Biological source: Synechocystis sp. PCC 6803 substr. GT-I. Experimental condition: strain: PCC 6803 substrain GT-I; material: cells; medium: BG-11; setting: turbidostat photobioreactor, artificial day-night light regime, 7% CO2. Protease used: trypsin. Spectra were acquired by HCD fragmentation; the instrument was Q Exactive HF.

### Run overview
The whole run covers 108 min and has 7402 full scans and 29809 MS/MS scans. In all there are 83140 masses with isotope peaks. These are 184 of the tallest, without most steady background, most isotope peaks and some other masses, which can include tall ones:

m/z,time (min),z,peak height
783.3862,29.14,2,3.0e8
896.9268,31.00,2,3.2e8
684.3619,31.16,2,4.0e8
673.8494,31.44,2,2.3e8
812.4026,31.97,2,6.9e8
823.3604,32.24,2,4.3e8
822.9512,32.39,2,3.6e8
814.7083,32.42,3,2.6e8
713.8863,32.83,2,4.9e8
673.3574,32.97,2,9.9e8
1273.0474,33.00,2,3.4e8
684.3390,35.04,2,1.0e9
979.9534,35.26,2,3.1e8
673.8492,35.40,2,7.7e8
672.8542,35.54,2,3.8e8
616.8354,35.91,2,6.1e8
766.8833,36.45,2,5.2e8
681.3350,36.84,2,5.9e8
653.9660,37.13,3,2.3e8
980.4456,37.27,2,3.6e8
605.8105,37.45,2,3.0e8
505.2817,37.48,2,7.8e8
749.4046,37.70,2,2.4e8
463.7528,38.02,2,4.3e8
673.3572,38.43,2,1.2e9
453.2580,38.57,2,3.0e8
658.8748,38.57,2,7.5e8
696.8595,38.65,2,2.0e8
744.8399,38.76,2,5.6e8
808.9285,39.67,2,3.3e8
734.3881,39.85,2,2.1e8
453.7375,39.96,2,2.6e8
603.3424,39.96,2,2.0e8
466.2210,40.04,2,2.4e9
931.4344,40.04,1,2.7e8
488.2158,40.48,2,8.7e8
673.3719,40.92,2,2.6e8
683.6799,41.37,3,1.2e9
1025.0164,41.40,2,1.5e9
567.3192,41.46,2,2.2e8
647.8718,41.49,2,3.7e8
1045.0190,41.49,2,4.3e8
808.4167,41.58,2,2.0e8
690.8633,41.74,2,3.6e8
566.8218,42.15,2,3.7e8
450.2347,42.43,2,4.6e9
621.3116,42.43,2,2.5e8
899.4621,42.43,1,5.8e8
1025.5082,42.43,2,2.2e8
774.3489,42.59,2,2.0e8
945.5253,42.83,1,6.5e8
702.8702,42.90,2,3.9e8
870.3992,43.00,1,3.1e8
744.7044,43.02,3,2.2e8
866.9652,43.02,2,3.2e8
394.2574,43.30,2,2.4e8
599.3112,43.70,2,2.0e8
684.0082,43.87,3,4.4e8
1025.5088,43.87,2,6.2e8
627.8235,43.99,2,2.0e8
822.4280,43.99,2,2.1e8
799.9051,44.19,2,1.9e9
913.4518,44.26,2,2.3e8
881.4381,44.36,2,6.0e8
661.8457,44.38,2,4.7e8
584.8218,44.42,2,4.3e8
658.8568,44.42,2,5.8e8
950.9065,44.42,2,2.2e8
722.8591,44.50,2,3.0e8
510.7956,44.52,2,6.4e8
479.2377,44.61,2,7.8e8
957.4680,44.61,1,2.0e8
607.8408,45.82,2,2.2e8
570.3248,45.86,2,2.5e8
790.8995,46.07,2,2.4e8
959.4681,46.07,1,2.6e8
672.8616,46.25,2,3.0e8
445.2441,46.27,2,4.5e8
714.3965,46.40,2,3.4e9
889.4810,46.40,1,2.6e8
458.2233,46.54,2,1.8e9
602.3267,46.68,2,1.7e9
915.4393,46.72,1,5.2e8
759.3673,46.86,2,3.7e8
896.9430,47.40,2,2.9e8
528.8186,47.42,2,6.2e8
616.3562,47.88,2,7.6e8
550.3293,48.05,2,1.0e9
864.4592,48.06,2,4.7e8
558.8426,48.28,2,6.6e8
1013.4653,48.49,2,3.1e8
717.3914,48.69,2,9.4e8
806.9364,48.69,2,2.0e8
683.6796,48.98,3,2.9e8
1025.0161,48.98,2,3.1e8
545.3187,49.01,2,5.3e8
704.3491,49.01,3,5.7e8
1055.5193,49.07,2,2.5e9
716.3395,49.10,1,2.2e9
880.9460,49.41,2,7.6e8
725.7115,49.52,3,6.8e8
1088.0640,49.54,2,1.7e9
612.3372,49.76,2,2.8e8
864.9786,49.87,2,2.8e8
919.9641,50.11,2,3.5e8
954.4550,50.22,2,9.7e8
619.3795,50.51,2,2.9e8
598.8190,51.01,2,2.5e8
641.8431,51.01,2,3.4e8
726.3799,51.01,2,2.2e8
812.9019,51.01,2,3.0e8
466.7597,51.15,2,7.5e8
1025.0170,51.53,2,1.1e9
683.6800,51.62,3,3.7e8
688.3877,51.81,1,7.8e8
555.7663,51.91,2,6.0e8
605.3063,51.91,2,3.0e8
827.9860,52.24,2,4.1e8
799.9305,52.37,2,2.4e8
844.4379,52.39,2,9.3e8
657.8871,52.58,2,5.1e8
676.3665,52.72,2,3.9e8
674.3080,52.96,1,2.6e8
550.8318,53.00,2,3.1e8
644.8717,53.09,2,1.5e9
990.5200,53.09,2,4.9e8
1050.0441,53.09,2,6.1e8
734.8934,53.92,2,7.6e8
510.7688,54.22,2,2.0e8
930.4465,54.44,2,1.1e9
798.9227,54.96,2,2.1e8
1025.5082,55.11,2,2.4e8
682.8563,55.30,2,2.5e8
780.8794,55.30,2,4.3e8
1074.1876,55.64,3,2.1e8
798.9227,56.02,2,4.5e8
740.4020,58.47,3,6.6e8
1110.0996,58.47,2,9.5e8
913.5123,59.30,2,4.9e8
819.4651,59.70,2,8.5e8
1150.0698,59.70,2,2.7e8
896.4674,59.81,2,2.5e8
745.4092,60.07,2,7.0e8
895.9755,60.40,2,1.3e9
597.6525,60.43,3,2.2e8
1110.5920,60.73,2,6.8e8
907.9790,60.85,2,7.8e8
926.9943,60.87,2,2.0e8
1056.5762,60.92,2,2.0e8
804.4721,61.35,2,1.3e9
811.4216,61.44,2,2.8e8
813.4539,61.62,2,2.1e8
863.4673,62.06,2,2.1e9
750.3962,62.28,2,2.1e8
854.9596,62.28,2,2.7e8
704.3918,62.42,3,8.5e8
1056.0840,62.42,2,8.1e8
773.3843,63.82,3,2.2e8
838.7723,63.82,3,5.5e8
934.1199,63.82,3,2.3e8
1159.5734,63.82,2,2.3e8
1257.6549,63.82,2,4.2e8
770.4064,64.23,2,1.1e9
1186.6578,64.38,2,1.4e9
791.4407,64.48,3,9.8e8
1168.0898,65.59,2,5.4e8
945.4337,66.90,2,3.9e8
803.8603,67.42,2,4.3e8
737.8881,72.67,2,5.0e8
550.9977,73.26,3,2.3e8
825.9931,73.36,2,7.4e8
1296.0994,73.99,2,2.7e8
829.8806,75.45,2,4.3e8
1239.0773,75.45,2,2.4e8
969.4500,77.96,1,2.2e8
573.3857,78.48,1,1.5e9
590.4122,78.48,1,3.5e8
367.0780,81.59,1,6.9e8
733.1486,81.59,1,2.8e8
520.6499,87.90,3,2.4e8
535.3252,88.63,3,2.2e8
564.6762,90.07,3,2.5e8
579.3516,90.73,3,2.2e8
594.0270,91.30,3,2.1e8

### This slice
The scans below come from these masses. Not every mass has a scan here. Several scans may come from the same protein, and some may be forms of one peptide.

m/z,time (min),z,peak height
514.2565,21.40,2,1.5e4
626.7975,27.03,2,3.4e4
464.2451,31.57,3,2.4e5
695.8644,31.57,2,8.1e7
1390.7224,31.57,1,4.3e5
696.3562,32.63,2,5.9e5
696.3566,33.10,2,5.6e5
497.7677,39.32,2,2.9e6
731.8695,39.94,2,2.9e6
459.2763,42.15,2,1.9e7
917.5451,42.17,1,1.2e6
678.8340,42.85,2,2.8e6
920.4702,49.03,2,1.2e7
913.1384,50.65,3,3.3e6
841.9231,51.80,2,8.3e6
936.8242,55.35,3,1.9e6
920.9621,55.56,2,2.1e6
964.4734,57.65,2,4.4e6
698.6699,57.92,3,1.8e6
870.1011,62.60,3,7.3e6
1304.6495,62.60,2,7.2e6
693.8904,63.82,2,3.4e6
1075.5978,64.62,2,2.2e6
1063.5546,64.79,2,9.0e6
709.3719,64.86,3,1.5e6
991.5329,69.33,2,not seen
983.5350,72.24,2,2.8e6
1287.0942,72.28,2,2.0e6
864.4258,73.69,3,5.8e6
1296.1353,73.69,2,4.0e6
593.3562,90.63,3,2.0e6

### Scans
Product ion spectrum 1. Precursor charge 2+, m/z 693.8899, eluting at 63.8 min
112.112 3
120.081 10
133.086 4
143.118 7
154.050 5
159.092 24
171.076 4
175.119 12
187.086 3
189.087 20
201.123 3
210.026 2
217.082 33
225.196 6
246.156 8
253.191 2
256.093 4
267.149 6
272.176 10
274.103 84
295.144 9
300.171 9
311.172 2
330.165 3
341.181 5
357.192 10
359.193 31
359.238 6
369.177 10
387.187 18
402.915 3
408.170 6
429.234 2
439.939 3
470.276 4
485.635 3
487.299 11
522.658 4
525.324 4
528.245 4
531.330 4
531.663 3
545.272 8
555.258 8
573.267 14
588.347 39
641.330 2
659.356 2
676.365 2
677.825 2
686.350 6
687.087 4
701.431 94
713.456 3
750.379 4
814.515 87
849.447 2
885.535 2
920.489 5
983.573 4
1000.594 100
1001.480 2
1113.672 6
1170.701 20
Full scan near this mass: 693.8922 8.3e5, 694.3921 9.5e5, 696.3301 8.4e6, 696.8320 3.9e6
Top hit: SEGLWILTQLAR, secure
Protein: Nitrate import ATP-binding protein NrtC (nrtC, P73450)
Fragment assignments: 159.092 is W immonium, 175.119 is y1, 189.087 is a2, 217.082 is b2, 246.156 is y2, 256.093 is b3-H2O, 272.176 is int(LW-CO), 274.103 is b3, 300.171 is int(LW), 357.192 is int(GLW), 359.193 is a4, 359.238 is y3, 369.177 is b4-H2O, 387.187 is b4, 470.276 is y4-NH3, 487.299 is y4, 545.272 is a5, 555.258 is b5-H2O, 573.267 is b5, 588.347 is y5, 686.350 is b6, 701.431 is y6, 814.515 is y7, 983.573 is y8-NH3, 1000.594 is y8, 1113.672 is y9, 1170.701 is y10

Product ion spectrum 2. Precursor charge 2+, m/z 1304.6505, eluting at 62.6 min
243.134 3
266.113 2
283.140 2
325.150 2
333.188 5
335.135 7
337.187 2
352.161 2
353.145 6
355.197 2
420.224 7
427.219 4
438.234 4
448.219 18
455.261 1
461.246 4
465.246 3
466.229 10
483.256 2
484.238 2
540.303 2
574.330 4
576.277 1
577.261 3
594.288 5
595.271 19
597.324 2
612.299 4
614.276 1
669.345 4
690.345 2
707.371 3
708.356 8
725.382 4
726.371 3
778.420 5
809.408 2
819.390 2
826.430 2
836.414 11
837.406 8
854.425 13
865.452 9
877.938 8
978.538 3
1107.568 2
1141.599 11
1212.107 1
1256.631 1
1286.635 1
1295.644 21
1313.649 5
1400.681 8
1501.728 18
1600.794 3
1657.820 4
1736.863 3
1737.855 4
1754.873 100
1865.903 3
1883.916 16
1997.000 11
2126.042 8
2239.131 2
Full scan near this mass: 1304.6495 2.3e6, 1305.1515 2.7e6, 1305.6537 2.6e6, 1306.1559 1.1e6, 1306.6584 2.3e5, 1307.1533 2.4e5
Top hit: QGPSLELEPGVTSGDYLSGFLQGTR, secure
Protein: Glucose-6-phosphate isomerase (pgi, P52983)
Fragment assignments: 243.134 is int(LE), 266.113 is b3-NH3, 283.140 is b3, 333.188 is y3, 352.161 is b4-H2O, 353.145 is b4-NH3, 355.197 is int(GPSL), 427.219 is int(PSLE), 455.261 is a5, 461.246 is y4, 465.246 is b5-H2O, 466.229 is b5-NH3, 483.256 is b5, 540.303 is int(PSLEL), 574.330 is y5, 594.288 is b6-H2O, 595.271 is b6-NH3, 612.299 is b6, 669.345 is int(PSLELE), 707.371 is b7-H2O, 708.356 is b7-NH3, 725.382 is b7, 778.420 is y7, 826.430 is a8, 836.414 is b8-H2O, 837.406 is b8-NH3, 854.425 is b8, 865.452 is y8, 877.938 is y17²⁺, 978.538 is y9, 1107.568 is b11, 1141.599 is y10, 1212.107 is y23²⁺, 1256.631 is y11, 1295.644 is b13, 1313.649 is y12, 1400.681 is y13, 1501.728 is y14, 1600.794 is y15, 1657.820 is y16, 1736.863 is y17-H2O, 1737.855 is y17-NH3, 1754.873 is y17, 1865.903 is y18-H2O, 1883.916 is y18, 1997.000 is y19, 2126.042 is y20, 2239.131 is y21

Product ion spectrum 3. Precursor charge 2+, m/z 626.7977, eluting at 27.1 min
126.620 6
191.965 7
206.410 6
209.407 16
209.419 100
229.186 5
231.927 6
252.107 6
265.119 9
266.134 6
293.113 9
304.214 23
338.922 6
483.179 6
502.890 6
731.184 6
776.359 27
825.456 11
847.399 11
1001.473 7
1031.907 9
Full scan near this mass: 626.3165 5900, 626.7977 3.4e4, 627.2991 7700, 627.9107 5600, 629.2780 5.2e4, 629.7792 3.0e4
Top hit: EYIAPSEQGMK, probable
Protein: Elongation factor G 2 (fusB, P74228)
Fragment assignments: 265.119 is a2, 293.113 is b2, 776.359 is y7, 847.399 is y8

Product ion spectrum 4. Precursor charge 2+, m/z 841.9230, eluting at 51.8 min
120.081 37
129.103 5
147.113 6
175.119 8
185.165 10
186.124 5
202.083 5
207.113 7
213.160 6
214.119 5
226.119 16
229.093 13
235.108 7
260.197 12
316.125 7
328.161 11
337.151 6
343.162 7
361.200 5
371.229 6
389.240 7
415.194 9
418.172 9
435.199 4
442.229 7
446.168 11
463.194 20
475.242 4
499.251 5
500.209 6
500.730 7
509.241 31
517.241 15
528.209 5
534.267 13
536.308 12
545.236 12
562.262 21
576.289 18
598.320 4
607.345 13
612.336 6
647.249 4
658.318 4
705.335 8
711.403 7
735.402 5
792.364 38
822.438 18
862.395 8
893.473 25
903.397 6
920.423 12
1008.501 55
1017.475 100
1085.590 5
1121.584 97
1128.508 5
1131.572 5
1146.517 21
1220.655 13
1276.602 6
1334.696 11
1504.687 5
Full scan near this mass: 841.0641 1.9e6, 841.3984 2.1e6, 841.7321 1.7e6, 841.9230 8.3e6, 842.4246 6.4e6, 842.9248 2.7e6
Top hit: FSNNVLDASQAFELK, secure
Protein: oligopeptidase A (prlC, P74571)
Fragment assignments: 120.081 is F immonium, 129.103 is y1-H2O, 147.113 is y1, 186.124 is int(NV-CO), 202.083 is int(SN), 207.113 is a2, 214.119 is int(NV), 229.093 is int(NN), 235.108 is b2, 260.197 is y2, 316.125 is int(SNN), 328.161 is int(NNV), 371.229 is y3-H2O, 389.240 is y3, 415.194 is int(SNNV), 435.199 is a4, 446.168 is b4-NH3, 463.194 is b4, 534.267 is a5, 536.308 is y4, 545.236 is b5-NH3, 562.262 is b5, 607.345 is y5, 658.318 is b6-NH3, 735.402 is y6, 822.438 is y7, 893.473 is y8, 1008.501 is y9, 1121.584 is y10, 1220.655 is y11, 1276.602 is b12-H2O, 1334.696 is y12
Further peaks fit a co-eluting peptide: VLDGGIGVFC(cam)GSGGVEPQSETNWR, 3+, precursor 841.06. Ions: 175.119 is y1, 213.160 is b2, 361.200 is y2, 442.229 is b5, 475.242 is y3, 576.289 is y4, 612.336 is b7, 705.335 is y5, 711.403 is b8, 792.364 is y6, 920.423 is y7, 1017.475 is y8, 1146.517 is y9

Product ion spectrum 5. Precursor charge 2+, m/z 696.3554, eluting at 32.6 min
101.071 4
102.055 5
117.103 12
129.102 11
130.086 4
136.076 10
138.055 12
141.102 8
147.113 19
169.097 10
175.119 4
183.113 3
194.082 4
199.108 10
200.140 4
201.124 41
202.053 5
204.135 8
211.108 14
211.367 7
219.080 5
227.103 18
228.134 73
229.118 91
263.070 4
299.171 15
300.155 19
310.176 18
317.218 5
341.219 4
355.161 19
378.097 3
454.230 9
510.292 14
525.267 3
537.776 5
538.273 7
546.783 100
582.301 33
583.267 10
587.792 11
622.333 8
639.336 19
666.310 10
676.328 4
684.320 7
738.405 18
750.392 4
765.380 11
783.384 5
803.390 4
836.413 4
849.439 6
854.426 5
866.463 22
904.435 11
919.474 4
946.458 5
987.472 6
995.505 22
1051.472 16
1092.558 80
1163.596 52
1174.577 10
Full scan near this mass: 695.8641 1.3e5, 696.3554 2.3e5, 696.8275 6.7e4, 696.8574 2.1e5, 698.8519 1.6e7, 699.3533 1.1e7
Top hit: VQ(deam)APEQVETVYK, favoured or VQAPEQVETVYK at M+1, outside chance
Protein: Glucose-6-phosphate isomerase (pgi, P52983)
Fragment assignments (first sequence): 101.071 is Q immonium, 102.055 is E immonium, 129.102 is y1-H2O, 130.086 is y1-NH3, 136.076 is Y immonium, 141.102 is int(AP-CO), 147.113 is y1, 169.097 is int(AP), 199.108 is int(PE-CO), 200.140 is int(QV-CO), 201.124 is a2, 211.108 is b2-H2O, 227.103 is int(PE), 228.134 is int(QV), 229.118 is b2, 300.155 is b3, 310.176 is y2, 355.161 is int(PEQ), 454.230 is int(PEQV), 510.292 is y4, 537.776 is y9-H2O²⁺, 538.273 is y9-NH3²⁺, 546.783 is y9²⁺, 582.301 is y10²⁺, 639.336 is y5, 684.320 is int(PEQVET), 738.405 is y6, 849.439 is y7-NH3, 866.463 is y7, 995.505 is y8, 1092.558 is y9, 1163.596 is y10

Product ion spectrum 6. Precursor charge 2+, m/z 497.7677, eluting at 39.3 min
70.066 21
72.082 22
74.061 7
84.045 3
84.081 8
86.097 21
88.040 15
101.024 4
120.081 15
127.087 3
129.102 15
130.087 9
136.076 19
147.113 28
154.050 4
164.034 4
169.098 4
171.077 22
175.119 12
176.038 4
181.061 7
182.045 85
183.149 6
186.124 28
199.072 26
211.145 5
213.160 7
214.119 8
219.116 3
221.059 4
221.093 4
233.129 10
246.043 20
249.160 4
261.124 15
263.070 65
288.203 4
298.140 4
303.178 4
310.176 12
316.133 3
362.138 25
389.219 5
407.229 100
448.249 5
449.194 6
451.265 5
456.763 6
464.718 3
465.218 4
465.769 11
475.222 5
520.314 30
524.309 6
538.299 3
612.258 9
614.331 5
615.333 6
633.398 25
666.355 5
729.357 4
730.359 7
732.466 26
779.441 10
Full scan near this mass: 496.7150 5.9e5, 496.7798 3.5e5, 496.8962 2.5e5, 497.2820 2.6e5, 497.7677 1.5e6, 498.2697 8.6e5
Top hit: DM(ox)VILPYK, secure
Protein: Glucose-6-phosphate isomerase (pgi, P52983)
Fragment assignments: 70.066 is P immonium, 72.082 is V immonium, 84.081 is K-NH3 immonium, 86.097 is L/I immonium, 88.040 is a1, 129.102 is y1-H2O, 130.087 is y1-NH3, 136.076 is Y immonium, 147.113 is y1, 183.149 is int(LP-CO), 199.072 is b2-CH4SO, 211.145 is int(LP), 213.160 is int(VI), 233.129 is int(PY-CO), 261.124 is int(PY), 263.070 is b2, 298.140 is b3-CH4SO, 310.176 is y2, 362.138 is b3, 389.219 is y3-H2O, 407.229 is y3, 465.769 is prec-CH4SO²⁺, 475.222 is b4, 520.314 is y4, 524.309 is b5-CH4SO, 633.398 is y5, 732.466 is y6

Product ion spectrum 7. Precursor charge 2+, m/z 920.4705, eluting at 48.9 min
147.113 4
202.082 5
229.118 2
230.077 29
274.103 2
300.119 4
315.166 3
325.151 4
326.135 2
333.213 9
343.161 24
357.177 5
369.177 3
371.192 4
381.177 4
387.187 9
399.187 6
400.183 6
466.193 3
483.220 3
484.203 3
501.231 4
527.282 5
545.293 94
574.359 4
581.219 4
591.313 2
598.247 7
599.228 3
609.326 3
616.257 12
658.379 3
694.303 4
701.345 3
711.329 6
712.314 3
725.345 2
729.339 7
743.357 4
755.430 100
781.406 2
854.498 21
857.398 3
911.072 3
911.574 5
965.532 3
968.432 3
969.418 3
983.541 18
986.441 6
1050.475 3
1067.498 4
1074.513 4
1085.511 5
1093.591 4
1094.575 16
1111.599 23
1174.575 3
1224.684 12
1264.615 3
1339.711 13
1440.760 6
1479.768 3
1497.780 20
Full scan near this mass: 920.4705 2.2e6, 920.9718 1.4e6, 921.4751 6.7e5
Top hit: NDLGTDIQEVPIPDSVK, secure
Protein: Elongation factor G 2 (fusB, P74228)
Fragment assignments: 147.113 is y1, 202.082 is a2, 229.118 is int(DL), 230.077 is b2, 274.103 is int(GTD), 300.119 is int(PDS), 315.166 is a3, 325.151 is b3-H2O, 326.135 is b3-NH3, 333.213 is y3, 343.161 is b3, 357.177 is int(DIQ), 371.192 is int(IQE), 387.187 is int(DLGT), 399.187 is int(PDSV), 400.183 is b4, 483.220 is b5-H2O, 484.203 is b5-NH3, 501.231 is b5, 527.282 is y5-H2O, 545.293 is y5, 598.247 is b6-H2O, 599.228 is b6-NH3, 609.326 is int(PIPDSV), 616.257 is b6, 658.379 is y6, 701.345 is a7, 711.329 is b7-H2O, 712.314 is b7-NH3, 729.339 is b7, 755.430 is y7, 854.498 is y8, 857.398 is b8, 965.532 is y9-H2O, 968.432 is b9-H2O, 969.418 is b9-NH3, 983.541 is y9, 986.441 is b9, 1067.498 is b10-H2O, 1085.511 is b10, 1093.591 is y10-H2O, 1094.575 is y10-NH3, 1111.599 is y10, 1224.684 is y11, 1339.711 is y12, 1440.760 is y13, 1479.768 is y14-H2O, 1497.780 is y14

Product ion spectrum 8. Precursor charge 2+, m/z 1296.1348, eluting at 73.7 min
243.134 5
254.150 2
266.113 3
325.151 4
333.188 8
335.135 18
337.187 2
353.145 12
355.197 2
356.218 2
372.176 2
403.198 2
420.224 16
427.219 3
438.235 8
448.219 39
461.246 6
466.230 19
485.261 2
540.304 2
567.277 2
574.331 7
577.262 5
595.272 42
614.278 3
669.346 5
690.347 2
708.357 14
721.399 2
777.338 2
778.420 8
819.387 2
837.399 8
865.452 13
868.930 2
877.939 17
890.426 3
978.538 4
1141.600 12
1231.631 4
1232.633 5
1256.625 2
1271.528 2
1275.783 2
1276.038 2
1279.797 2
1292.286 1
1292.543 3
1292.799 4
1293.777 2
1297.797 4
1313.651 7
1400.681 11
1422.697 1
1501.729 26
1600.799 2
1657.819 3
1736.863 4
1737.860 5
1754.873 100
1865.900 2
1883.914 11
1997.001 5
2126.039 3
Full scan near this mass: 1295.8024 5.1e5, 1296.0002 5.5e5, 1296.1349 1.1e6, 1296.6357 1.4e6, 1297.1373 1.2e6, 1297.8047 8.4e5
Relative to scan 2, the neutral mass is about 17.03 Da lighter. Recurring here: that scan's y14, y15, y16, y17, y17²⁺, y18, y19 and y20. Shifted by that mass: scan 2's b3 to 266.113, b5 to 466.230, b6 to 595.272, b7 to 708.357, b8 to 837.399.
Top hit: (pyro)-QGPSLELEPGVTSGDYLSGFLQGTR, secure
Protein: Glucose-6-phosphate isomerase (pgi, P52983)
Fragment assignments: 243.134 is int(LE), 254.150 is int(PGV), 266.113 is b3, 325.151 is a4, 333.188 is y3, 335.135 is b4-H2O, 353.145 is b4, 355.197 is int(GPSL), 356.218 is int(LEL), 372.176 is int(ELE), 427.219 is int(PSLE), 438.235 is a5, 448.219 is b5-H2O, 461.246 is y4, 466.230 is b5, 485.261 is int(LELE), 540.304 is int(PSLEL), 567.277 is a6, 574.331 is y5, 577.262 is b6-H2O, 595.272 is b6, 669.346 is int(PSLELE), 690.347 is b7-H2O, 708.357 is b7, 721.399 is y6, 778.420 is y7, 819.387 is b8-H2O, 837.399 is b8, 865.452 is y8, 868.930 is y17-H2O²⁺, 877.939 is y17²⁺, 978.538 is y9, 1141.600 is y10, 1256.625 is y11, 1313.651 is y12, 1400.681 is y13, 1501.729 is y14, 1600.799 is y15, 1657.819 is y16, 1736.863 is y17-H2O, 1737.860 is y17-H2O M+1, 1754.873 is y17, 1865.900 is y18-H2O, 1883.914 is y18, 1997.001 is y19, 2126.039 is y20

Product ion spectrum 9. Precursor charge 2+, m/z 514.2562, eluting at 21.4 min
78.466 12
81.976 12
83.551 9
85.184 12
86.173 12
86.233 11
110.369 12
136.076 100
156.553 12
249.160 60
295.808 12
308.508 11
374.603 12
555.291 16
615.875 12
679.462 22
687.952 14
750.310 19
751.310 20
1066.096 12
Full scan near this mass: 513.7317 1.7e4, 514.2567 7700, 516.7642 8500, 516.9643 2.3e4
Top hit: EITEPGPER, uncertain
Protein: Nitrate import ATP-binding protein NrtC (nrtC, P73450), if the peptide is right
Fragment assignments: 555.291 is y5

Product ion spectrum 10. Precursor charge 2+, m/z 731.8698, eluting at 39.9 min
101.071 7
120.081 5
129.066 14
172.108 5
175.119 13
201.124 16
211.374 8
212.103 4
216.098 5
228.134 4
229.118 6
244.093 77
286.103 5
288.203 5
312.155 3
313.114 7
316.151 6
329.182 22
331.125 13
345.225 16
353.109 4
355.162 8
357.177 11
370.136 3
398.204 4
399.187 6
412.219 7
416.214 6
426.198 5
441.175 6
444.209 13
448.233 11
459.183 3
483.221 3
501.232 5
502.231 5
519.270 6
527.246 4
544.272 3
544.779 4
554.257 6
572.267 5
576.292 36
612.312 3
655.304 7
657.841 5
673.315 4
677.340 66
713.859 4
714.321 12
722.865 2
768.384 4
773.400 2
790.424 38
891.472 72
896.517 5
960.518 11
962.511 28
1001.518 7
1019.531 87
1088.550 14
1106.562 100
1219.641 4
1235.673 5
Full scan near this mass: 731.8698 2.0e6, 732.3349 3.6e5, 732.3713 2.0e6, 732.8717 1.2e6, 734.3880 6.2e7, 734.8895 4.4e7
Top hit: GADLSGATLTGAC(cam)LR, secure
Protein: Uncharacterized protein slr1819 (slr1819, P73709)
Fragment assignments: 101.071 is a2, 129.066 is b2, 175.119 is y1, 201.124 is int(LS), 216.098 is a3, 229.118 is int(DL), 244.093 is b3, 288.203 is y2, 316.151 is int(DLS), 329.182 is a4, 357.177 is b4, 416.214 is a5, 426.198 is b5-H2O, 444.209 is b5, 448.233 is y3, 483.221 is b6-H2O, 501.232 is b6, 519.270 is y4, 544.272 is a7, 544.779 is y11-H2O²⁺, 554.257 is b7-H2O, 572.267 is b7, 576.292 is y5, 655.304 is b8-H2O, 673.315 is b8, 677.340 is y6, 722.865 is prec-H2O²⁺, 768.384 is b9-H2O, 773.400 is y7-NH3, 790.424 is y7, 891.472 is y8, 962.511 is y9, 1001.518 is y10-H2O, 1019.531 is y10, 1088.550 is y11-H2O, 1106.562 is y11, 1219.641 is y12

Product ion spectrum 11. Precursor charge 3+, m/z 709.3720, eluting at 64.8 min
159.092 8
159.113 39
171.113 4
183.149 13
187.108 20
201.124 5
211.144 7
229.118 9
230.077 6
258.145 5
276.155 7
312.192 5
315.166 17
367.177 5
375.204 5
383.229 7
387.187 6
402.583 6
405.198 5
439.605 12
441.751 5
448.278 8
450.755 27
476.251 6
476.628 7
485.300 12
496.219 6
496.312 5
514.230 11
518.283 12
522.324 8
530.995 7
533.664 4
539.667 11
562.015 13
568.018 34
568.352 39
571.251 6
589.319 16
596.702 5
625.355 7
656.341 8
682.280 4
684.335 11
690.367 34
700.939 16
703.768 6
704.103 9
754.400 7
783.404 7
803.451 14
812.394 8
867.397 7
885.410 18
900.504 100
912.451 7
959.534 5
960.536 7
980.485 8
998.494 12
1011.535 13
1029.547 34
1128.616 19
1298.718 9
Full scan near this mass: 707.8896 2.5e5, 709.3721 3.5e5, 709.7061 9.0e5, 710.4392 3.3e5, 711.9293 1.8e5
Top hit: SVQPTWEGLVEPLTALEEK, secure
Protein: oligopeptidase A (prlC, P74571)
Fragment assignments: 159.092 is W immonium, 159.113 is a2, 171.113 is int(GL), 183.149 is int(PL-CO), 187.108 is b2, 201.124 is int(VE-CO), 211.144 is int(PL), 229.118 is int(VE), 258.145 is y2-H2O, 276.155 is y2, 312.192 is int(PLT), 315.166 is b3, 383.229 is int(PLTA), 387.187 is y3-H2O, 405.198 is y3, 441.751 is y8-H2O²⁺, 450.755 is y8²⁺, 496.312 is int(PLTAL), 514.230 is int(PTWE), 518.283 is y4, 571.251 is int(PTWEG), 589.319 is y5, 625.355 is int(PLTALE), 684.335 is int(PTWEGL), 690.367 is y6, 803.451 is y7, 867.397 is b8-H2O, 885.410 is b8, 900.504 is y8, 980.485 is b9-H2O, 998.494 is b9, 1011.535 is y9-H2O, 1029.547 is y9, 1128.616 is y10, 1298.718 is y12

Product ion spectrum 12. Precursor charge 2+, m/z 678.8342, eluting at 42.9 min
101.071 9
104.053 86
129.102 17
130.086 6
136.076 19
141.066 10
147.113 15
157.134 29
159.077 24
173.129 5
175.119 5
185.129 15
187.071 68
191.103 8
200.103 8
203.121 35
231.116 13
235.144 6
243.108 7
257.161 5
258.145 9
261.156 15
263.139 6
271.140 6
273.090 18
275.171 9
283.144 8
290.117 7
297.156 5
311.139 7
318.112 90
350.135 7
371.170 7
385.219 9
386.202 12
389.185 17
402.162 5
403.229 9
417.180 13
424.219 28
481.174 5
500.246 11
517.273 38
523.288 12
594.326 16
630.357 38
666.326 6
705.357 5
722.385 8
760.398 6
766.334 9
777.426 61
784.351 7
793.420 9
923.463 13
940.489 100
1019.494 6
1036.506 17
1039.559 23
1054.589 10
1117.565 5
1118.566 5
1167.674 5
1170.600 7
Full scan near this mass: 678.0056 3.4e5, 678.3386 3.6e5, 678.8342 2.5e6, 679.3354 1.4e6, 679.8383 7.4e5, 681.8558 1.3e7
Top hit: GEMVYFLNQQK, secure
Protein: Nitrate import ATP-binding protein NrtC (nrtC, P73450)
Fragment assignments: 101.071 is Q immonium, 104.053 is M immonium, 129.102 is y1-H2O, 130.086 is y1-NH3, 136.076 is Y immonium, 147.113 is y1, 159.077 is a2, 187.071 is b2, 203.121 is int(MV-CO), 231.116 is int(MV), 235.144 is int(VY-CO), 243.108 is int(NQ), 257.161 is y2-H2O, 258.145 is y2-NH3, 263.139 is int(VY), 275.171 is y2, 283.144 is int(YF-CO), 290.117 is a3, 311.139 is int(YF), 318.112 is b3, 371.170 is int(NQQ), 385.219 is y3-H2O, 386.202 is y3-NH3, 389.185 is a4, 403.229 is y3, 417.180 is b4, 500.246 is y4-NH3, 517.273 is y4, 523.288 is int(VYFL), 630.357 is y5, 760.398 is y6-NH3, 777.426 is y6, 923.463 is y7-NH3, 940.489 is y7, 1039.559 is y8, 1170.600 is y9

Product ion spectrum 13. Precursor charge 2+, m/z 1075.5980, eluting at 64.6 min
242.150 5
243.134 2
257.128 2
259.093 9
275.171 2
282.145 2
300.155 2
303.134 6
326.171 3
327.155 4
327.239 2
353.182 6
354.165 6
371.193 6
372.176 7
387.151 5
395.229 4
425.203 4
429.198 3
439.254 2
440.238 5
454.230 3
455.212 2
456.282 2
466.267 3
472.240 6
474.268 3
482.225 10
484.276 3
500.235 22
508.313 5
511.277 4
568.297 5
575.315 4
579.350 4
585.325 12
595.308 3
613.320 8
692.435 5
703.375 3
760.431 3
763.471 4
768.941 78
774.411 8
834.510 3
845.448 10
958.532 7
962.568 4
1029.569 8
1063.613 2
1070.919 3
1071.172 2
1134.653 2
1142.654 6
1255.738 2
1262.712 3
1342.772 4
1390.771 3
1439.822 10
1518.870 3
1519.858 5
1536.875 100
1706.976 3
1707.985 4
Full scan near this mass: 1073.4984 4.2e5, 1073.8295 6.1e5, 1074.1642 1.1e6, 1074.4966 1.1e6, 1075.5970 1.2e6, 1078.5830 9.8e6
Top hit: EEIAGLPPSLLALAAQTAQQK at M+1, secure
Protein: oligopeptidase A (prlC, P74571)
Fragment assignments: 242.150 is int(IAG), 243.134 is int(EI), 259.093 is b2, 275.171 is y2, 282.145 is int(PPS), 354.165 is b3-H2O, 371.193 is int(EIAG), 372.176 is b3, 395.229 is int(LPPS), 425.203 is b4-H2O, 472.240 is a5, 474.268 is y4, 482.225 is b5-H2O, 500.235 is b5, 508.313 is int(PPSLL), 575.315 is y5, 579.350 is int(PPSLLA), 585.325 is a6, 595.308 is b6-H2O, 613.320 is b6, 703.375 is y6, 760.431 is y15-NH3²⁺, 768.941 is y15²⁺, 774.411 is y7, 845.448 is y8, 958.532 is y9, 1029.569 is y10, 1142.654 is y11, 1255.738 is y12, 1342.772 is y13, 1439.822 is y14, 1518.870 is y15-H2O, 1519.858 is y15-NH3, 1536.875 is y15, 1706.976 is y17, 1707.985 is y17 M+1

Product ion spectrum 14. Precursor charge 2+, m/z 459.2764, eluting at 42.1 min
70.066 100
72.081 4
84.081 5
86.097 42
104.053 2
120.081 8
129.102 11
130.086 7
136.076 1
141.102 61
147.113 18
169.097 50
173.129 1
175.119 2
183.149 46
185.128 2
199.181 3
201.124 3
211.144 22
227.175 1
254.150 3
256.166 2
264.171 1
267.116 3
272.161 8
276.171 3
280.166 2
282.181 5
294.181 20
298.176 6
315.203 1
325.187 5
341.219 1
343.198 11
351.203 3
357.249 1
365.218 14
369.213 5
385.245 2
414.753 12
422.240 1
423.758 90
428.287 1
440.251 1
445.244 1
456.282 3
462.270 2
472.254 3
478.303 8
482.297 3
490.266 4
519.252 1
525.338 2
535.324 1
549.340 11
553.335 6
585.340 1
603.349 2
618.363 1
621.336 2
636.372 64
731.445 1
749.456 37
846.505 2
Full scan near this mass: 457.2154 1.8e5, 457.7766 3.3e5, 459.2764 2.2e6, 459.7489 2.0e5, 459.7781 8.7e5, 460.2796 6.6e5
Top hit: APLSALAFK, secure
Protein: Elongation factor G 2 (fusB, P74228)
Fragment assignments: 70.066 is P immonium, 84.081 is K-NH3 immonium, 86.097 is L/I immonium, 120.081 is F immonium, 129.102 is y1-H2O, 130.086 is y1-NH3, 141.102 is a2, 147.113 is y1, 169.097 is b2, 173.129 is int(LS-CO), 183.149 is int(PL-CO), 185.128 is int(AL), 201.124 is int(LS), 211.144 is int(PL), 254.150 is int(LSA-H2O), 256.166 is int(ALA), 264.171 is b3-H2O, 272.161 is int(LSA), 276.171 is y2-H2O, 280.166 is int(PLS-H2O), 282.181 is b3, 294.181 is y2, 298.176 is int(PLS), 341.219 is a4, 343.198 is int(SALA), 351.203 is b4-H2O, 365.218 is y3, 369.213 is b4, 385.245 is int(LSAL), 414.753 is y8-H2O²⁺, 422.240 is b5-H2O, 423.758 is y8²⁺, 440.251 is b5, 478.303 is y4, 482.297 is int(PLSAL), 525.338 is a6, 535.324 is b6-H2O, 549.340 is y5, 553.335 is b6, 618.363 is y6-H2O, 636.372 is y6, 731.445 is y7-H2O, 749.456 is y7, 846.505 is y8

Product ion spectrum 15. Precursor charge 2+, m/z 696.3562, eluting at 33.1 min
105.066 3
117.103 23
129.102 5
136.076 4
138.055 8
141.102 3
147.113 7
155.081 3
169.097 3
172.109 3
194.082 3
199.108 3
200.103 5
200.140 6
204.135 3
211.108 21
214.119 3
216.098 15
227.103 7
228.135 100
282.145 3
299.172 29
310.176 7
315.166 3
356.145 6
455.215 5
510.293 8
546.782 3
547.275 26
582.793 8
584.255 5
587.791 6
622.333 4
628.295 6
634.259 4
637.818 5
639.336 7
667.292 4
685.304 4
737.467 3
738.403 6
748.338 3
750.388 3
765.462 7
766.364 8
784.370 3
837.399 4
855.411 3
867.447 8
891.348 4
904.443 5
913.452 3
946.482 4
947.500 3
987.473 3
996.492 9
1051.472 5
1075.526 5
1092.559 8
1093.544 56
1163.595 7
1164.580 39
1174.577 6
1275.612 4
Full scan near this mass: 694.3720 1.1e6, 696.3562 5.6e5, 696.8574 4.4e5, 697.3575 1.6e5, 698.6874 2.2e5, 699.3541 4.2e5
Top hit: VQAPEQ(deam)VETVYK, secure
Protein: Glucose-6-phosphate isomerase (pgi, P52983)
Fragment assignments: 129.102 is y1-H2O, 136.076 is Y immonium, 141.102 is int(AP-CO), 147.113 is y1, 169.097 is int(AP), 172.109 is int(QA-CO), 199.108 is int(PE-CO), 200.103 is int(QA), 200.140 is a2, 211.108 is b2-NH3, 227.103 is int(PE), 228.135 is b2, 282.145 is b3-NH3, 299.172 is b3, 310.176 is y2, 356.145 is int(PEQ(deam)), 455.215 is int(PEQ(deam)V), 510.293 is y4, 547.275 is y9²⁺, 582.793 is y10²⁺, 584.255 is int(PEQ(deam)VE), 637.818 is y11-H2O²⁺, 639.336 is y5, 685.304 is int(PEQ(deam)VET), 738.403 is y6, 867.447 is y7, 996.492 is y8, 1075.526 is y9-H2O, 1093.544 is y9, 1164.580 is y10, 1275.612 is y11-NH3

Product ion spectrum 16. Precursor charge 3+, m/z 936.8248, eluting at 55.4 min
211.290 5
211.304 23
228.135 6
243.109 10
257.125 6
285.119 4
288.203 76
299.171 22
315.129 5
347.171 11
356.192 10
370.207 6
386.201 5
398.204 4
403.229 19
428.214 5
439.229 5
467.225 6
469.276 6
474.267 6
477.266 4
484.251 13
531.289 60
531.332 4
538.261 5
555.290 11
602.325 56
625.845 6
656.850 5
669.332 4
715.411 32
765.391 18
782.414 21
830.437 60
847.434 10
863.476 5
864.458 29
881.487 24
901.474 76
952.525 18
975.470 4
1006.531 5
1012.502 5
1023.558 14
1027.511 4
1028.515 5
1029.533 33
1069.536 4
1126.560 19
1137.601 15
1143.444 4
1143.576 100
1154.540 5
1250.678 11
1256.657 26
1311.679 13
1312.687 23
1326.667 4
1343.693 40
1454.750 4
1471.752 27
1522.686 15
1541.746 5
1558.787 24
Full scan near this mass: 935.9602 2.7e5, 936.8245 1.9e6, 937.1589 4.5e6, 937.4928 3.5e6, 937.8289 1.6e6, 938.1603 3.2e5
Top hit: ANLGQANLVAANLSGASLNQADLAGADLR, secure
Protein: Uncharacterized protein slr1819 (slr1819, P73709)
Fragment assignments: 228.135 is int(NL), 243.109 is int(NQ), 257.125 is int(GQA), 288.203 is y2, 299.171 is b3, 315.129 is int(QAD), 356.192 is b4, 370.207 is int(LGQA), 386.201 is y3-NH3, 403.229 is y3, 428.214 is int(QADL), 467.225 is b5-NH3, 474.267 is y4, 484.251 is b5, 531.289 is y5, 538.261 is b6-NH3, 555.290 is b6, 602.325 is y6, 669.332 is b7, 715.411 is y7, 765.391 is b8-NH3, 782.414 is b8, 830.437 is y8, 863.476 is b9-H2O, 864.458 is b9-NH3, 881.487 is b9, 901.474 is y9, 952.525 is b10, 1006.531 is b11-NH3, 1012.502 is y10-NH3, 1023.558 is b11, 1029.533 is y10, 1137.601 is b12, 1143.576 is y11, 1250.678 is b13, 1256.657 is y12, 1326.667 is y13-NH3, 1343.693 is y13, 1471.752 is y15, 1541.746 is y16-NH3, 1558.787 is y16

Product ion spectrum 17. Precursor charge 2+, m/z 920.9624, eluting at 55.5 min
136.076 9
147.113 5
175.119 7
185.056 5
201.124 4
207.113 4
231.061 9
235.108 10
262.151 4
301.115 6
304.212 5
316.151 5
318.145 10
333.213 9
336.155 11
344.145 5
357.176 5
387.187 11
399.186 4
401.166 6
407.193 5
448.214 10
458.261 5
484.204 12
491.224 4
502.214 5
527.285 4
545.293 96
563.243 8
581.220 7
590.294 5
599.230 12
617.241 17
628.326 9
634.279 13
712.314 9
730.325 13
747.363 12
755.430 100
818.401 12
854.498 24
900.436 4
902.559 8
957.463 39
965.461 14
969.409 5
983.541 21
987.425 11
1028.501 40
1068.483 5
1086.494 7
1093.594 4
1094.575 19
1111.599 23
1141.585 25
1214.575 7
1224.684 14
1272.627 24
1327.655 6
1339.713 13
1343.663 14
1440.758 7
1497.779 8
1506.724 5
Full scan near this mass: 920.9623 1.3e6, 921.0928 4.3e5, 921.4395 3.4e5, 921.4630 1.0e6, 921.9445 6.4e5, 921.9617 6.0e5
Compared with scan 7, the neutral mass is about 0.98 Da heavier. The peaks in common include that scan's y7, y8, y9, y10, y11, y12, y13 and y14. Shifted by that mass: that scan's b2 to 231.061, b3 to 344.145, b4 to 401.166, b5 to 502.214, b6 to 617.241.
Top hit: N(deam)DLGTDIQEVPIPDSVK, secure
Protein: Elongation factor G 2 (fusB, P74228)
Fragment assignments: 147.113 is y1, 231.061 is b2, 316.151 is a3, 333.213 is y3, 344.145 is b3, 357.176 is int(DIQ), 387.187 is int(DLGT), 399.186 is int(PDSV), 401.166 is b4, 484.204 is b5-H2O, 502.214 is b5, 527.285 is y5-H2O, 545.293 is y5, 599.230 is b6-H2O, 617.241 is b6, 712.314 is b7-H2O, 730.325 is b7, 755.430 is y7, 854.498 is y8, 969.409 is b9-H2O, 983.541 is y9, 987.425 is b9, 1068.483 is b10-H2O, 1086.494 is b10, 1093.594 is y10-H2O, 1094.575 is y10-NH3, 1111.599 is y10, 1224.684 is y11, 1339.713 is y12, 1440.758 is y13, 1497.779 is y14

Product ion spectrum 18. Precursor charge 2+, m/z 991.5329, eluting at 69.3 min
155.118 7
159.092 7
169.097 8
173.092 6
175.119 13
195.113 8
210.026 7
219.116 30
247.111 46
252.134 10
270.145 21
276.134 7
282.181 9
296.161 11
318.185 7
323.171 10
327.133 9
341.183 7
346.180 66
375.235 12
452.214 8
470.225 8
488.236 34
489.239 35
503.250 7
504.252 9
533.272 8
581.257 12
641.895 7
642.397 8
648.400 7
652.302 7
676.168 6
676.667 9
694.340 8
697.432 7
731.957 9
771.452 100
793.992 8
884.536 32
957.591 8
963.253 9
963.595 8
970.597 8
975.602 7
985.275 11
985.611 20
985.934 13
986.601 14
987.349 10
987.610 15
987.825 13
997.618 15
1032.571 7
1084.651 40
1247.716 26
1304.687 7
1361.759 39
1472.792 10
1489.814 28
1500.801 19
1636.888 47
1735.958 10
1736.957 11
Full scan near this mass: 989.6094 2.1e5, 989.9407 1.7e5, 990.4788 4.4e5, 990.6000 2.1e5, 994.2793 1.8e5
Top hit: M(ox)VVFQNYSLLPWLTVR, secure
Protein: Nitrate import ATP-binding protein NrtC (nrtC, P73450)
Fragment assignments: 159.092 is W immonium, 175.119 is y1, 219.116 is a2, 247.111 is b2, 276.134 is int(FQ), 282.181 is b3-CH4SO, 318.185 is a3, 346.180 is b3, 375.235 is y3, 771.452 is y6, 884.536 is y7, 997.618 is y8, 1084.651 is y9, 1247.716 is y10, 1361.759 is y11, 1472.792 is y12-NH3, 1489.814 is y12, 1636.888 is y13, 1735.958 is y14, 1736.957 is y14 M+1

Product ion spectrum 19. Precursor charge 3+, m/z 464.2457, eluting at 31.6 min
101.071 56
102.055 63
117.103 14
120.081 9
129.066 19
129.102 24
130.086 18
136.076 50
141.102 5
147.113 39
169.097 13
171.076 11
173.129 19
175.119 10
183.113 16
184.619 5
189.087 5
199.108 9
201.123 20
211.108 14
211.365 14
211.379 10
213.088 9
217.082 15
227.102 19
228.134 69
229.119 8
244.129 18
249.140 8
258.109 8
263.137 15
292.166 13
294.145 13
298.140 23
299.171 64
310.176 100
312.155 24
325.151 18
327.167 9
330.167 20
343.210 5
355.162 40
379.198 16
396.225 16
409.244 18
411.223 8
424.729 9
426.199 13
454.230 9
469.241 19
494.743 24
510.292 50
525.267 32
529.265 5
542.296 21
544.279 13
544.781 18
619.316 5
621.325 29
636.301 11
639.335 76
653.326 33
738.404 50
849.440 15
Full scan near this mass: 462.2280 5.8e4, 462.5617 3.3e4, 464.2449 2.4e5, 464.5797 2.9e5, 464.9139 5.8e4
Relative to scan 15, the neutral mass is about 0.98 Da lighter. The peaks in common include scan 15's b2, b3, y1, y2, y4, y5 and y6.
Top hit: VQAPEQVETVYK, secure
Protein: Glucose-6-phosphate isomerase (pgi, P52983)
Fragment assignments: 101.071 is Q immonium, 102.055 is E immonium, 129.102 is y1-H2O, 130.086 is y1-NH3, 136.076 is Y immonium, 141.102 is int(AP-CO), 147.113 is y1, 169.097 is int(AP), 173.129 is int(TV-CO), 183.113 is int(TV-H2O), 199.108 is int(PE-CO), 201.123 is int(TV), 211.108 is b2-NH3, 227.102 is int(PE), 228.134 is b2, 229.119 is int(VE), 258.109 is int(EQ), 263.137 is int(VY), 292.166 is y2-H2O, 298.140 is int(APE), 299.171 is b3, 310.176 is y2, 312.155 is int(VET-H2O), 330.167 is int(VET), 355.162 is int(PEQ), 379.198 is b4-NH3, 396.225 is b4, 409.244 is y3, 424.729 is y7-H2O²⁺, 426.199 is int(QAPE), 454.230 is int(PEQV), 510.292 is y4, 525.267 is b5, 621.325 is y5-H2O, 636.301 is b6-NH3, 639.335 is y5, 653.326 is b6, 738.404 is y6, 849.440 is y7-NH3

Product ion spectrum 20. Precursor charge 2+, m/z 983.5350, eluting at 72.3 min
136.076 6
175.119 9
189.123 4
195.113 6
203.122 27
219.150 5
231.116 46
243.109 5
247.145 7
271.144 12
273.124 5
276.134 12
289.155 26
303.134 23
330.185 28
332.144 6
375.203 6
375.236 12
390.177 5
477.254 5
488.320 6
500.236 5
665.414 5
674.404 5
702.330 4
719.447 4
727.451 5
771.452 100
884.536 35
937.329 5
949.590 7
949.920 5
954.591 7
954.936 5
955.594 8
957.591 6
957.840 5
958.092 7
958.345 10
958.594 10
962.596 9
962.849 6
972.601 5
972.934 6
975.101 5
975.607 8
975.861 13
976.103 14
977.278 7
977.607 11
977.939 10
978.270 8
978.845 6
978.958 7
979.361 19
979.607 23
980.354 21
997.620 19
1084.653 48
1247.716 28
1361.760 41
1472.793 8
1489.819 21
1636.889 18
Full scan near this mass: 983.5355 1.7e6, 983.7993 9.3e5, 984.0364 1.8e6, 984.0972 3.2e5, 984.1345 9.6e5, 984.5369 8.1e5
Against scan 18, the neutral mass is about 16.00 Da lighter. The peaks in common include that scan's y6, y7, y8, y9, y10, y11, y12 and y13. Shifted by that mass: scan 18's b2 to 231.116, b3 to 330.185.
Top hit: MVVFQNYSLLPWLTVR, secure
Protein: Nitrate import ATP-binding protein NrtC (nrtC, P73450)
Fragment assignments: 136.076 is Y immonium, 175.119 is y1, 203.122 is a2, 219.150 is int(VF-CO), 231.116 is b2, 243.109 is int(QN), 247.145 is int(VF), 276.134 is int(FQ), 330.185 is b3, 375.203 is int(VFQ), 375.236 is y3, 390.177 is int(FQN), 477.254 is b4, 488.320 is y4, 674.404 is y5, 702.330 is b6-NH3, 771.452 is y6, 884.536 is y7, 979.607 is y8-H2O, 997.620 is y8, 1084.653 is y9, 1247.716 is y10, 1361.760 is y11, 1472.793 is y12-NH3, 1489.819 is y12, 1636.889 is y13

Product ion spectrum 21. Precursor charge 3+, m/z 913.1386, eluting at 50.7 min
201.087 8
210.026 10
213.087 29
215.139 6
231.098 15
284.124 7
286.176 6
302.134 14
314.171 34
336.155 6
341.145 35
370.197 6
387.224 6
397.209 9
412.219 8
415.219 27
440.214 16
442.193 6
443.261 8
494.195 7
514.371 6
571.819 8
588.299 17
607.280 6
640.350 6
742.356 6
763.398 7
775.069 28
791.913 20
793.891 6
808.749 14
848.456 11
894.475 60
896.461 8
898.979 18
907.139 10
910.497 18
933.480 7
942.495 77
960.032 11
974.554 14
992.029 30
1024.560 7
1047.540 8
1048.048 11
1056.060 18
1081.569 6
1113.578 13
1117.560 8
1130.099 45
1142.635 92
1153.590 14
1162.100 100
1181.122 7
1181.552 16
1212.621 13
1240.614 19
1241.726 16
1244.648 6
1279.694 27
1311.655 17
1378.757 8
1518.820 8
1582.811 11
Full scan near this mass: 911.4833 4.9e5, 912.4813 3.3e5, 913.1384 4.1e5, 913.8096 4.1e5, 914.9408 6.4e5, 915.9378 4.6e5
Top hit: LAETPDQVSTLGM(ox)VHPASMQNLLLR, secure
Protein: Nitrate import ATP-binding protein NrtC (nrtC, P73450)
Fragment assignments: 201.087 is int(AE), 213.087 is int(PD), 215.139 is int(TL), 231.098 is int(ET), 284.124 is int(AET-H2O), 286.176 is a3, 302.134 is int(AET), 314.171 is b3, 341.145 is int(PDQ), 387.224 is a4, 397.209 is b4-H2O, 415.219 is b4, 440.214 is int(PDQV), 442.193 is int(TPDQ), 514.371 is y4, 571.819 is y10²⁺, 640.350 is y11²⁺, 763.398 is y13²⁺, 791.913 is y14²⁺, 808.749 is y22³⁺, 848.456 is y15²⁺, 898.979 is y16²⁺, 907.139 is prec-H2O³⁺, 910.497 is y17-CH4SO²⁺, 942.495 is y17²⁺, 960.032 is y18-CH4SO²⁺, 974.554 is y8, 992.029 is y18²⁺, 1047.540 is y19-NH3²⁺, 1048.048 is y19-NH3²⁺ M+1, 1056.060 is y19²⁺, 1081.569 is y20-CH4SO²⁺, 1113.578 is y20²⁺, 1130.099 is y21-CH4SO²⁺, 1142.635 is y10, 1153.590 is y21-NH3²⁺, 1162.100 is y21²⁺, 1212.621 is b12, 1279.694 is y11, 1378.757 is y12, 1518.820 is y14-CH4SO, 1582.811 is y14

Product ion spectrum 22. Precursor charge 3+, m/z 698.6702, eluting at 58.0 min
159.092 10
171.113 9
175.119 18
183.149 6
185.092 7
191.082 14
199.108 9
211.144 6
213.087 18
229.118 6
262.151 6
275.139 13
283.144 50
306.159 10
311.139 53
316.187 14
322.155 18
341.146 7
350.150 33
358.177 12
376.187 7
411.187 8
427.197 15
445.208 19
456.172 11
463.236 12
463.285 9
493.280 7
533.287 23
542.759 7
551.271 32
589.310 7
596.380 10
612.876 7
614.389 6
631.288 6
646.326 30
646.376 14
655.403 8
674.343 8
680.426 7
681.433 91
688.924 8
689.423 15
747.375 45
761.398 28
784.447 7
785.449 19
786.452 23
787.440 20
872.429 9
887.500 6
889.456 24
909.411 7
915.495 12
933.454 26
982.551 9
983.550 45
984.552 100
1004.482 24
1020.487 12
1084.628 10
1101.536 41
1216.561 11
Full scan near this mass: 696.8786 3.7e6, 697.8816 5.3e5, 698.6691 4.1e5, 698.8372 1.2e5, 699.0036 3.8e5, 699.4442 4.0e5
Top hit: YWLASGSIDPDQDINLMR, secure
Protein: Nitrate import ATP-binding protein NrtC (nrtC, P73450)
Fragment assignments: 159.092 is W immonium, 175.119 is y1, 306.159 is y2, 322.155 is a2, 341.146 is int(PDQ), 350.150 is b2, 456.172 is int(DPDQ), 463.236 is b3, 533.287 is y4, 542.759 is y9-NH3²⁺, 551.271 is y9²⁺, 646.376 is y5, 761.398 is y6, 872.429 is y7-NH3, 889.456 is y7, 1004.482 is y8, 1101.536 is y9, 1216.561 is y10

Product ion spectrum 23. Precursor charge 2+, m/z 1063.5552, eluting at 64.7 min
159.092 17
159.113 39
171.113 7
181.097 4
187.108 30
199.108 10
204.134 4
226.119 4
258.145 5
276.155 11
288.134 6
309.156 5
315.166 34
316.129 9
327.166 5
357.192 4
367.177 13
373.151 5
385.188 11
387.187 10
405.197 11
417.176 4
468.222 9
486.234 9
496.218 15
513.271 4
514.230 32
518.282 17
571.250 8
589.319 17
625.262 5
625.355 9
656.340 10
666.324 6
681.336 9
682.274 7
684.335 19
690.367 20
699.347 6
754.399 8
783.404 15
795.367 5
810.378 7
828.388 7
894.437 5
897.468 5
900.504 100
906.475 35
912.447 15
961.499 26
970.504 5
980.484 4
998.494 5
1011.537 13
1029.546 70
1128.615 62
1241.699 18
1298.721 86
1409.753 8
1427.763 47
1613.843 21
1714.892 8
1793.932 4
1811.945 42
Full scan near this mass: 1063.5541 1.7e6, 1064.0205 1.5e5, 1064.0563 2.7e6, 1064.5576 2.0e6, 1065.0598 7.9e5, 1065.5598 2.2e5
Same neutral mass as scan 11, at another charge and at about the same time. The peaks in common include that scan's y3, y4, y5, y6, y8, y9, y10 and y12.
Top hit: SVQPTWEGLVEPLTALEEK, secure
Protein: oligopeptidase A (prlC, P74571)
Fragment assignments: 159.092 is W immonium, 159.113 is a2, 171.113 is int(GL), 181.097 is int(PT-H2O), 187.108 is b2, 199.108 is int(PT), 226.119 is int(QP), 258.145 is y2-H2O, 276.155 is y2, 288.134 is int(TW), 309.156 is int(QPT-H2O), 315.166 is b3, 316.129 is int(WE), 327.166 is int(QPT), 367.177 is int(PTW-H2O), 373.151 is int(WEG), 385.188 is int(PTW), 387.187 is y3-H2O, 405.197 is y3, 417.176 is int(TWE), 486.234 is int(WEGL), 513.271 is b5, 514.230 is int(PTWE), 518.282 is y4, 571.250 is int(PTWEG), 589.319 is y5, 625.355 is int(PLTALE), 681.336 is b6-H2O, 684.335 is int(PTWEGL), 690.367 is y6, 699.347 is b6, 810.378 is b7-H2O, 828.388 is b7, 897.468 is y16-H2O²⁺, 900.504 is y8, 906.475 is y16²⁺, 961.499 is y17-H2O²⁺, 970.504 is y17²⁺, 980.484 is b9-H2O, 998.494 is b9, 1011.537 is y9-H2O, 1029.546 is y9, 1128.615 is y10, 1241.699 is y11, 1298.721 is y12, 1409.753 is y13-H2O, 1427.763 is y13, 1613.843 is y14, 1714.892 is y15, 1793.932 is y16-H2O, 1811.945 is y16

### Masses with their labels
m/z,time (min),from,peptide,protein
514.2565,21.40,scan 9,EITEPGPER (uncertain),"nrtC, if the peptide is right"
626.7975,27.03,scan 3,EYIAPSEQGMK,fusB
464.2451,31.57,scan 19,VQAPEQVETVYK,pgi
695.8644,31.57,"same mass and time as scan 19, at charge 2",VQAPEQVETVYK,pgi
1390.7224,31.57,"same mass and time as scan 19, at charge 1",VQAPEQVETVYK,pgi
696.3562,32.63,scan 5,VQ(deam)APEQVETVYK (uncertain),pgi
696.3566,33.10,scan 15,VQAPEQ(deam)VETVYK,pgi
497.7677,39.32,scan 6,DM(ox)VILPYK,pgi
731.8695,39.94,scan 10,GADLSGATLTGAC(cam)LR,slr1819
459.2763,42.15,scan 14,APLSALAFK,fusB
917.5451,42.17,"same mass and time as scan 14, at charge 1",APLSALAFK,fusB
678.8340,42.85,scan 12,GEMVYFLNQQK,nrtC
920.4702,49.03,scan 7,NDLGTDIQEVPIPDSVK,fusB
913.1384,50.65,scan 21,LAETPDQVSTLGM(ox)VHPASMQNLLLR,nrtC
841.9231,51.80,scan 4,FSNNVLDASQAFELK,prlC
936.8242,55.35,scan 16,ANLGQANLVAANLSGASLNQADLAGADLR,slr1819
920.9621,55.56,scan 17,N(deam)DLGTDIQEVPIPDSVK,fusB
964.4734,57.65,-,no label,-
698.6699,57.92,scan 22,YWLASGSIDPDQDINLMR,nrtC
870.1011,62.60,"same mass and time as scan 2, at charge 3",QGPSLELEPGVTSGDYLSGFLQGTR,pgi
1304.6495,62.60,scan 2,QGPSLELEPGVTSGDYLSGFLQGTR,pgi
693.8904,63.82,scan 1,SEGLWILTQLAR,nrtC
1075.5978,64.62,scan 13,EEIAGLPPSLLALAAQTAQQK at M+1,prlC
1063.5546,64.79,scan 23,SVQPTWEGLVEPLTALEEK,prlC
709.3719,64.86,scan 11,SVQPTWEGLVEPLTALEEK,prlC
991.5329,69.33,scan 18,M(ox)VVFQNYSLLPWLTVR,nrtC
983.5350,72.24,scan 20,MVVFQNYSLLPWLTVR,nrtC
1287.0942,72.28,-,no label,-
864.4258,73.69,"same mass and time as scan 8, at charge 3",(pyro)-QGPSLELEPGVTSGDYLSGFLQGTR,pgi
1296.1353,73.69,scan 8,(pyro)-QGPSLELEPGVTSGDYLSGFLQGTR,pgi
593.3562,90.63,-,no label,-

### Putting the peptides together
- Scans 1, 12, 18, 20, 21 and 22: 5 peptides of Nitrate import ATP-binding protein NrtC (nrtC, P73450). These scans cover residues 81-96, 248-258, 392-434 and 576-587 of its 670 residues. Scan 9 may belong here too.
- Scans 2, 5, 6, 8, 15 and 19: 3 peptides of Glucose-6-phosphate isomerase (pgi, P52983). These scans cover residues 301-308, 378-402 and 490-501 of its 531 residues.
- Scans 3, 7, 14 and 17: 3 peptides of Elongation factor G 2 (fusB, P74228). These scans cover residues 188-204, 305-313 and 533-543 of its 691 residues.
- Scans 4, 11, 13 and 23: 3 peptides of oligopeptidase A (prlC, P74571). These scans cover residues 67-85, 189-203 and 208-228 of its 713 residues.
- Scans 10 and 16: 2 peptides of Uncharacterized protein slr1819 (slr1819, P73709). These scans cover residues 55-83 and 119-133 of its 331 residues.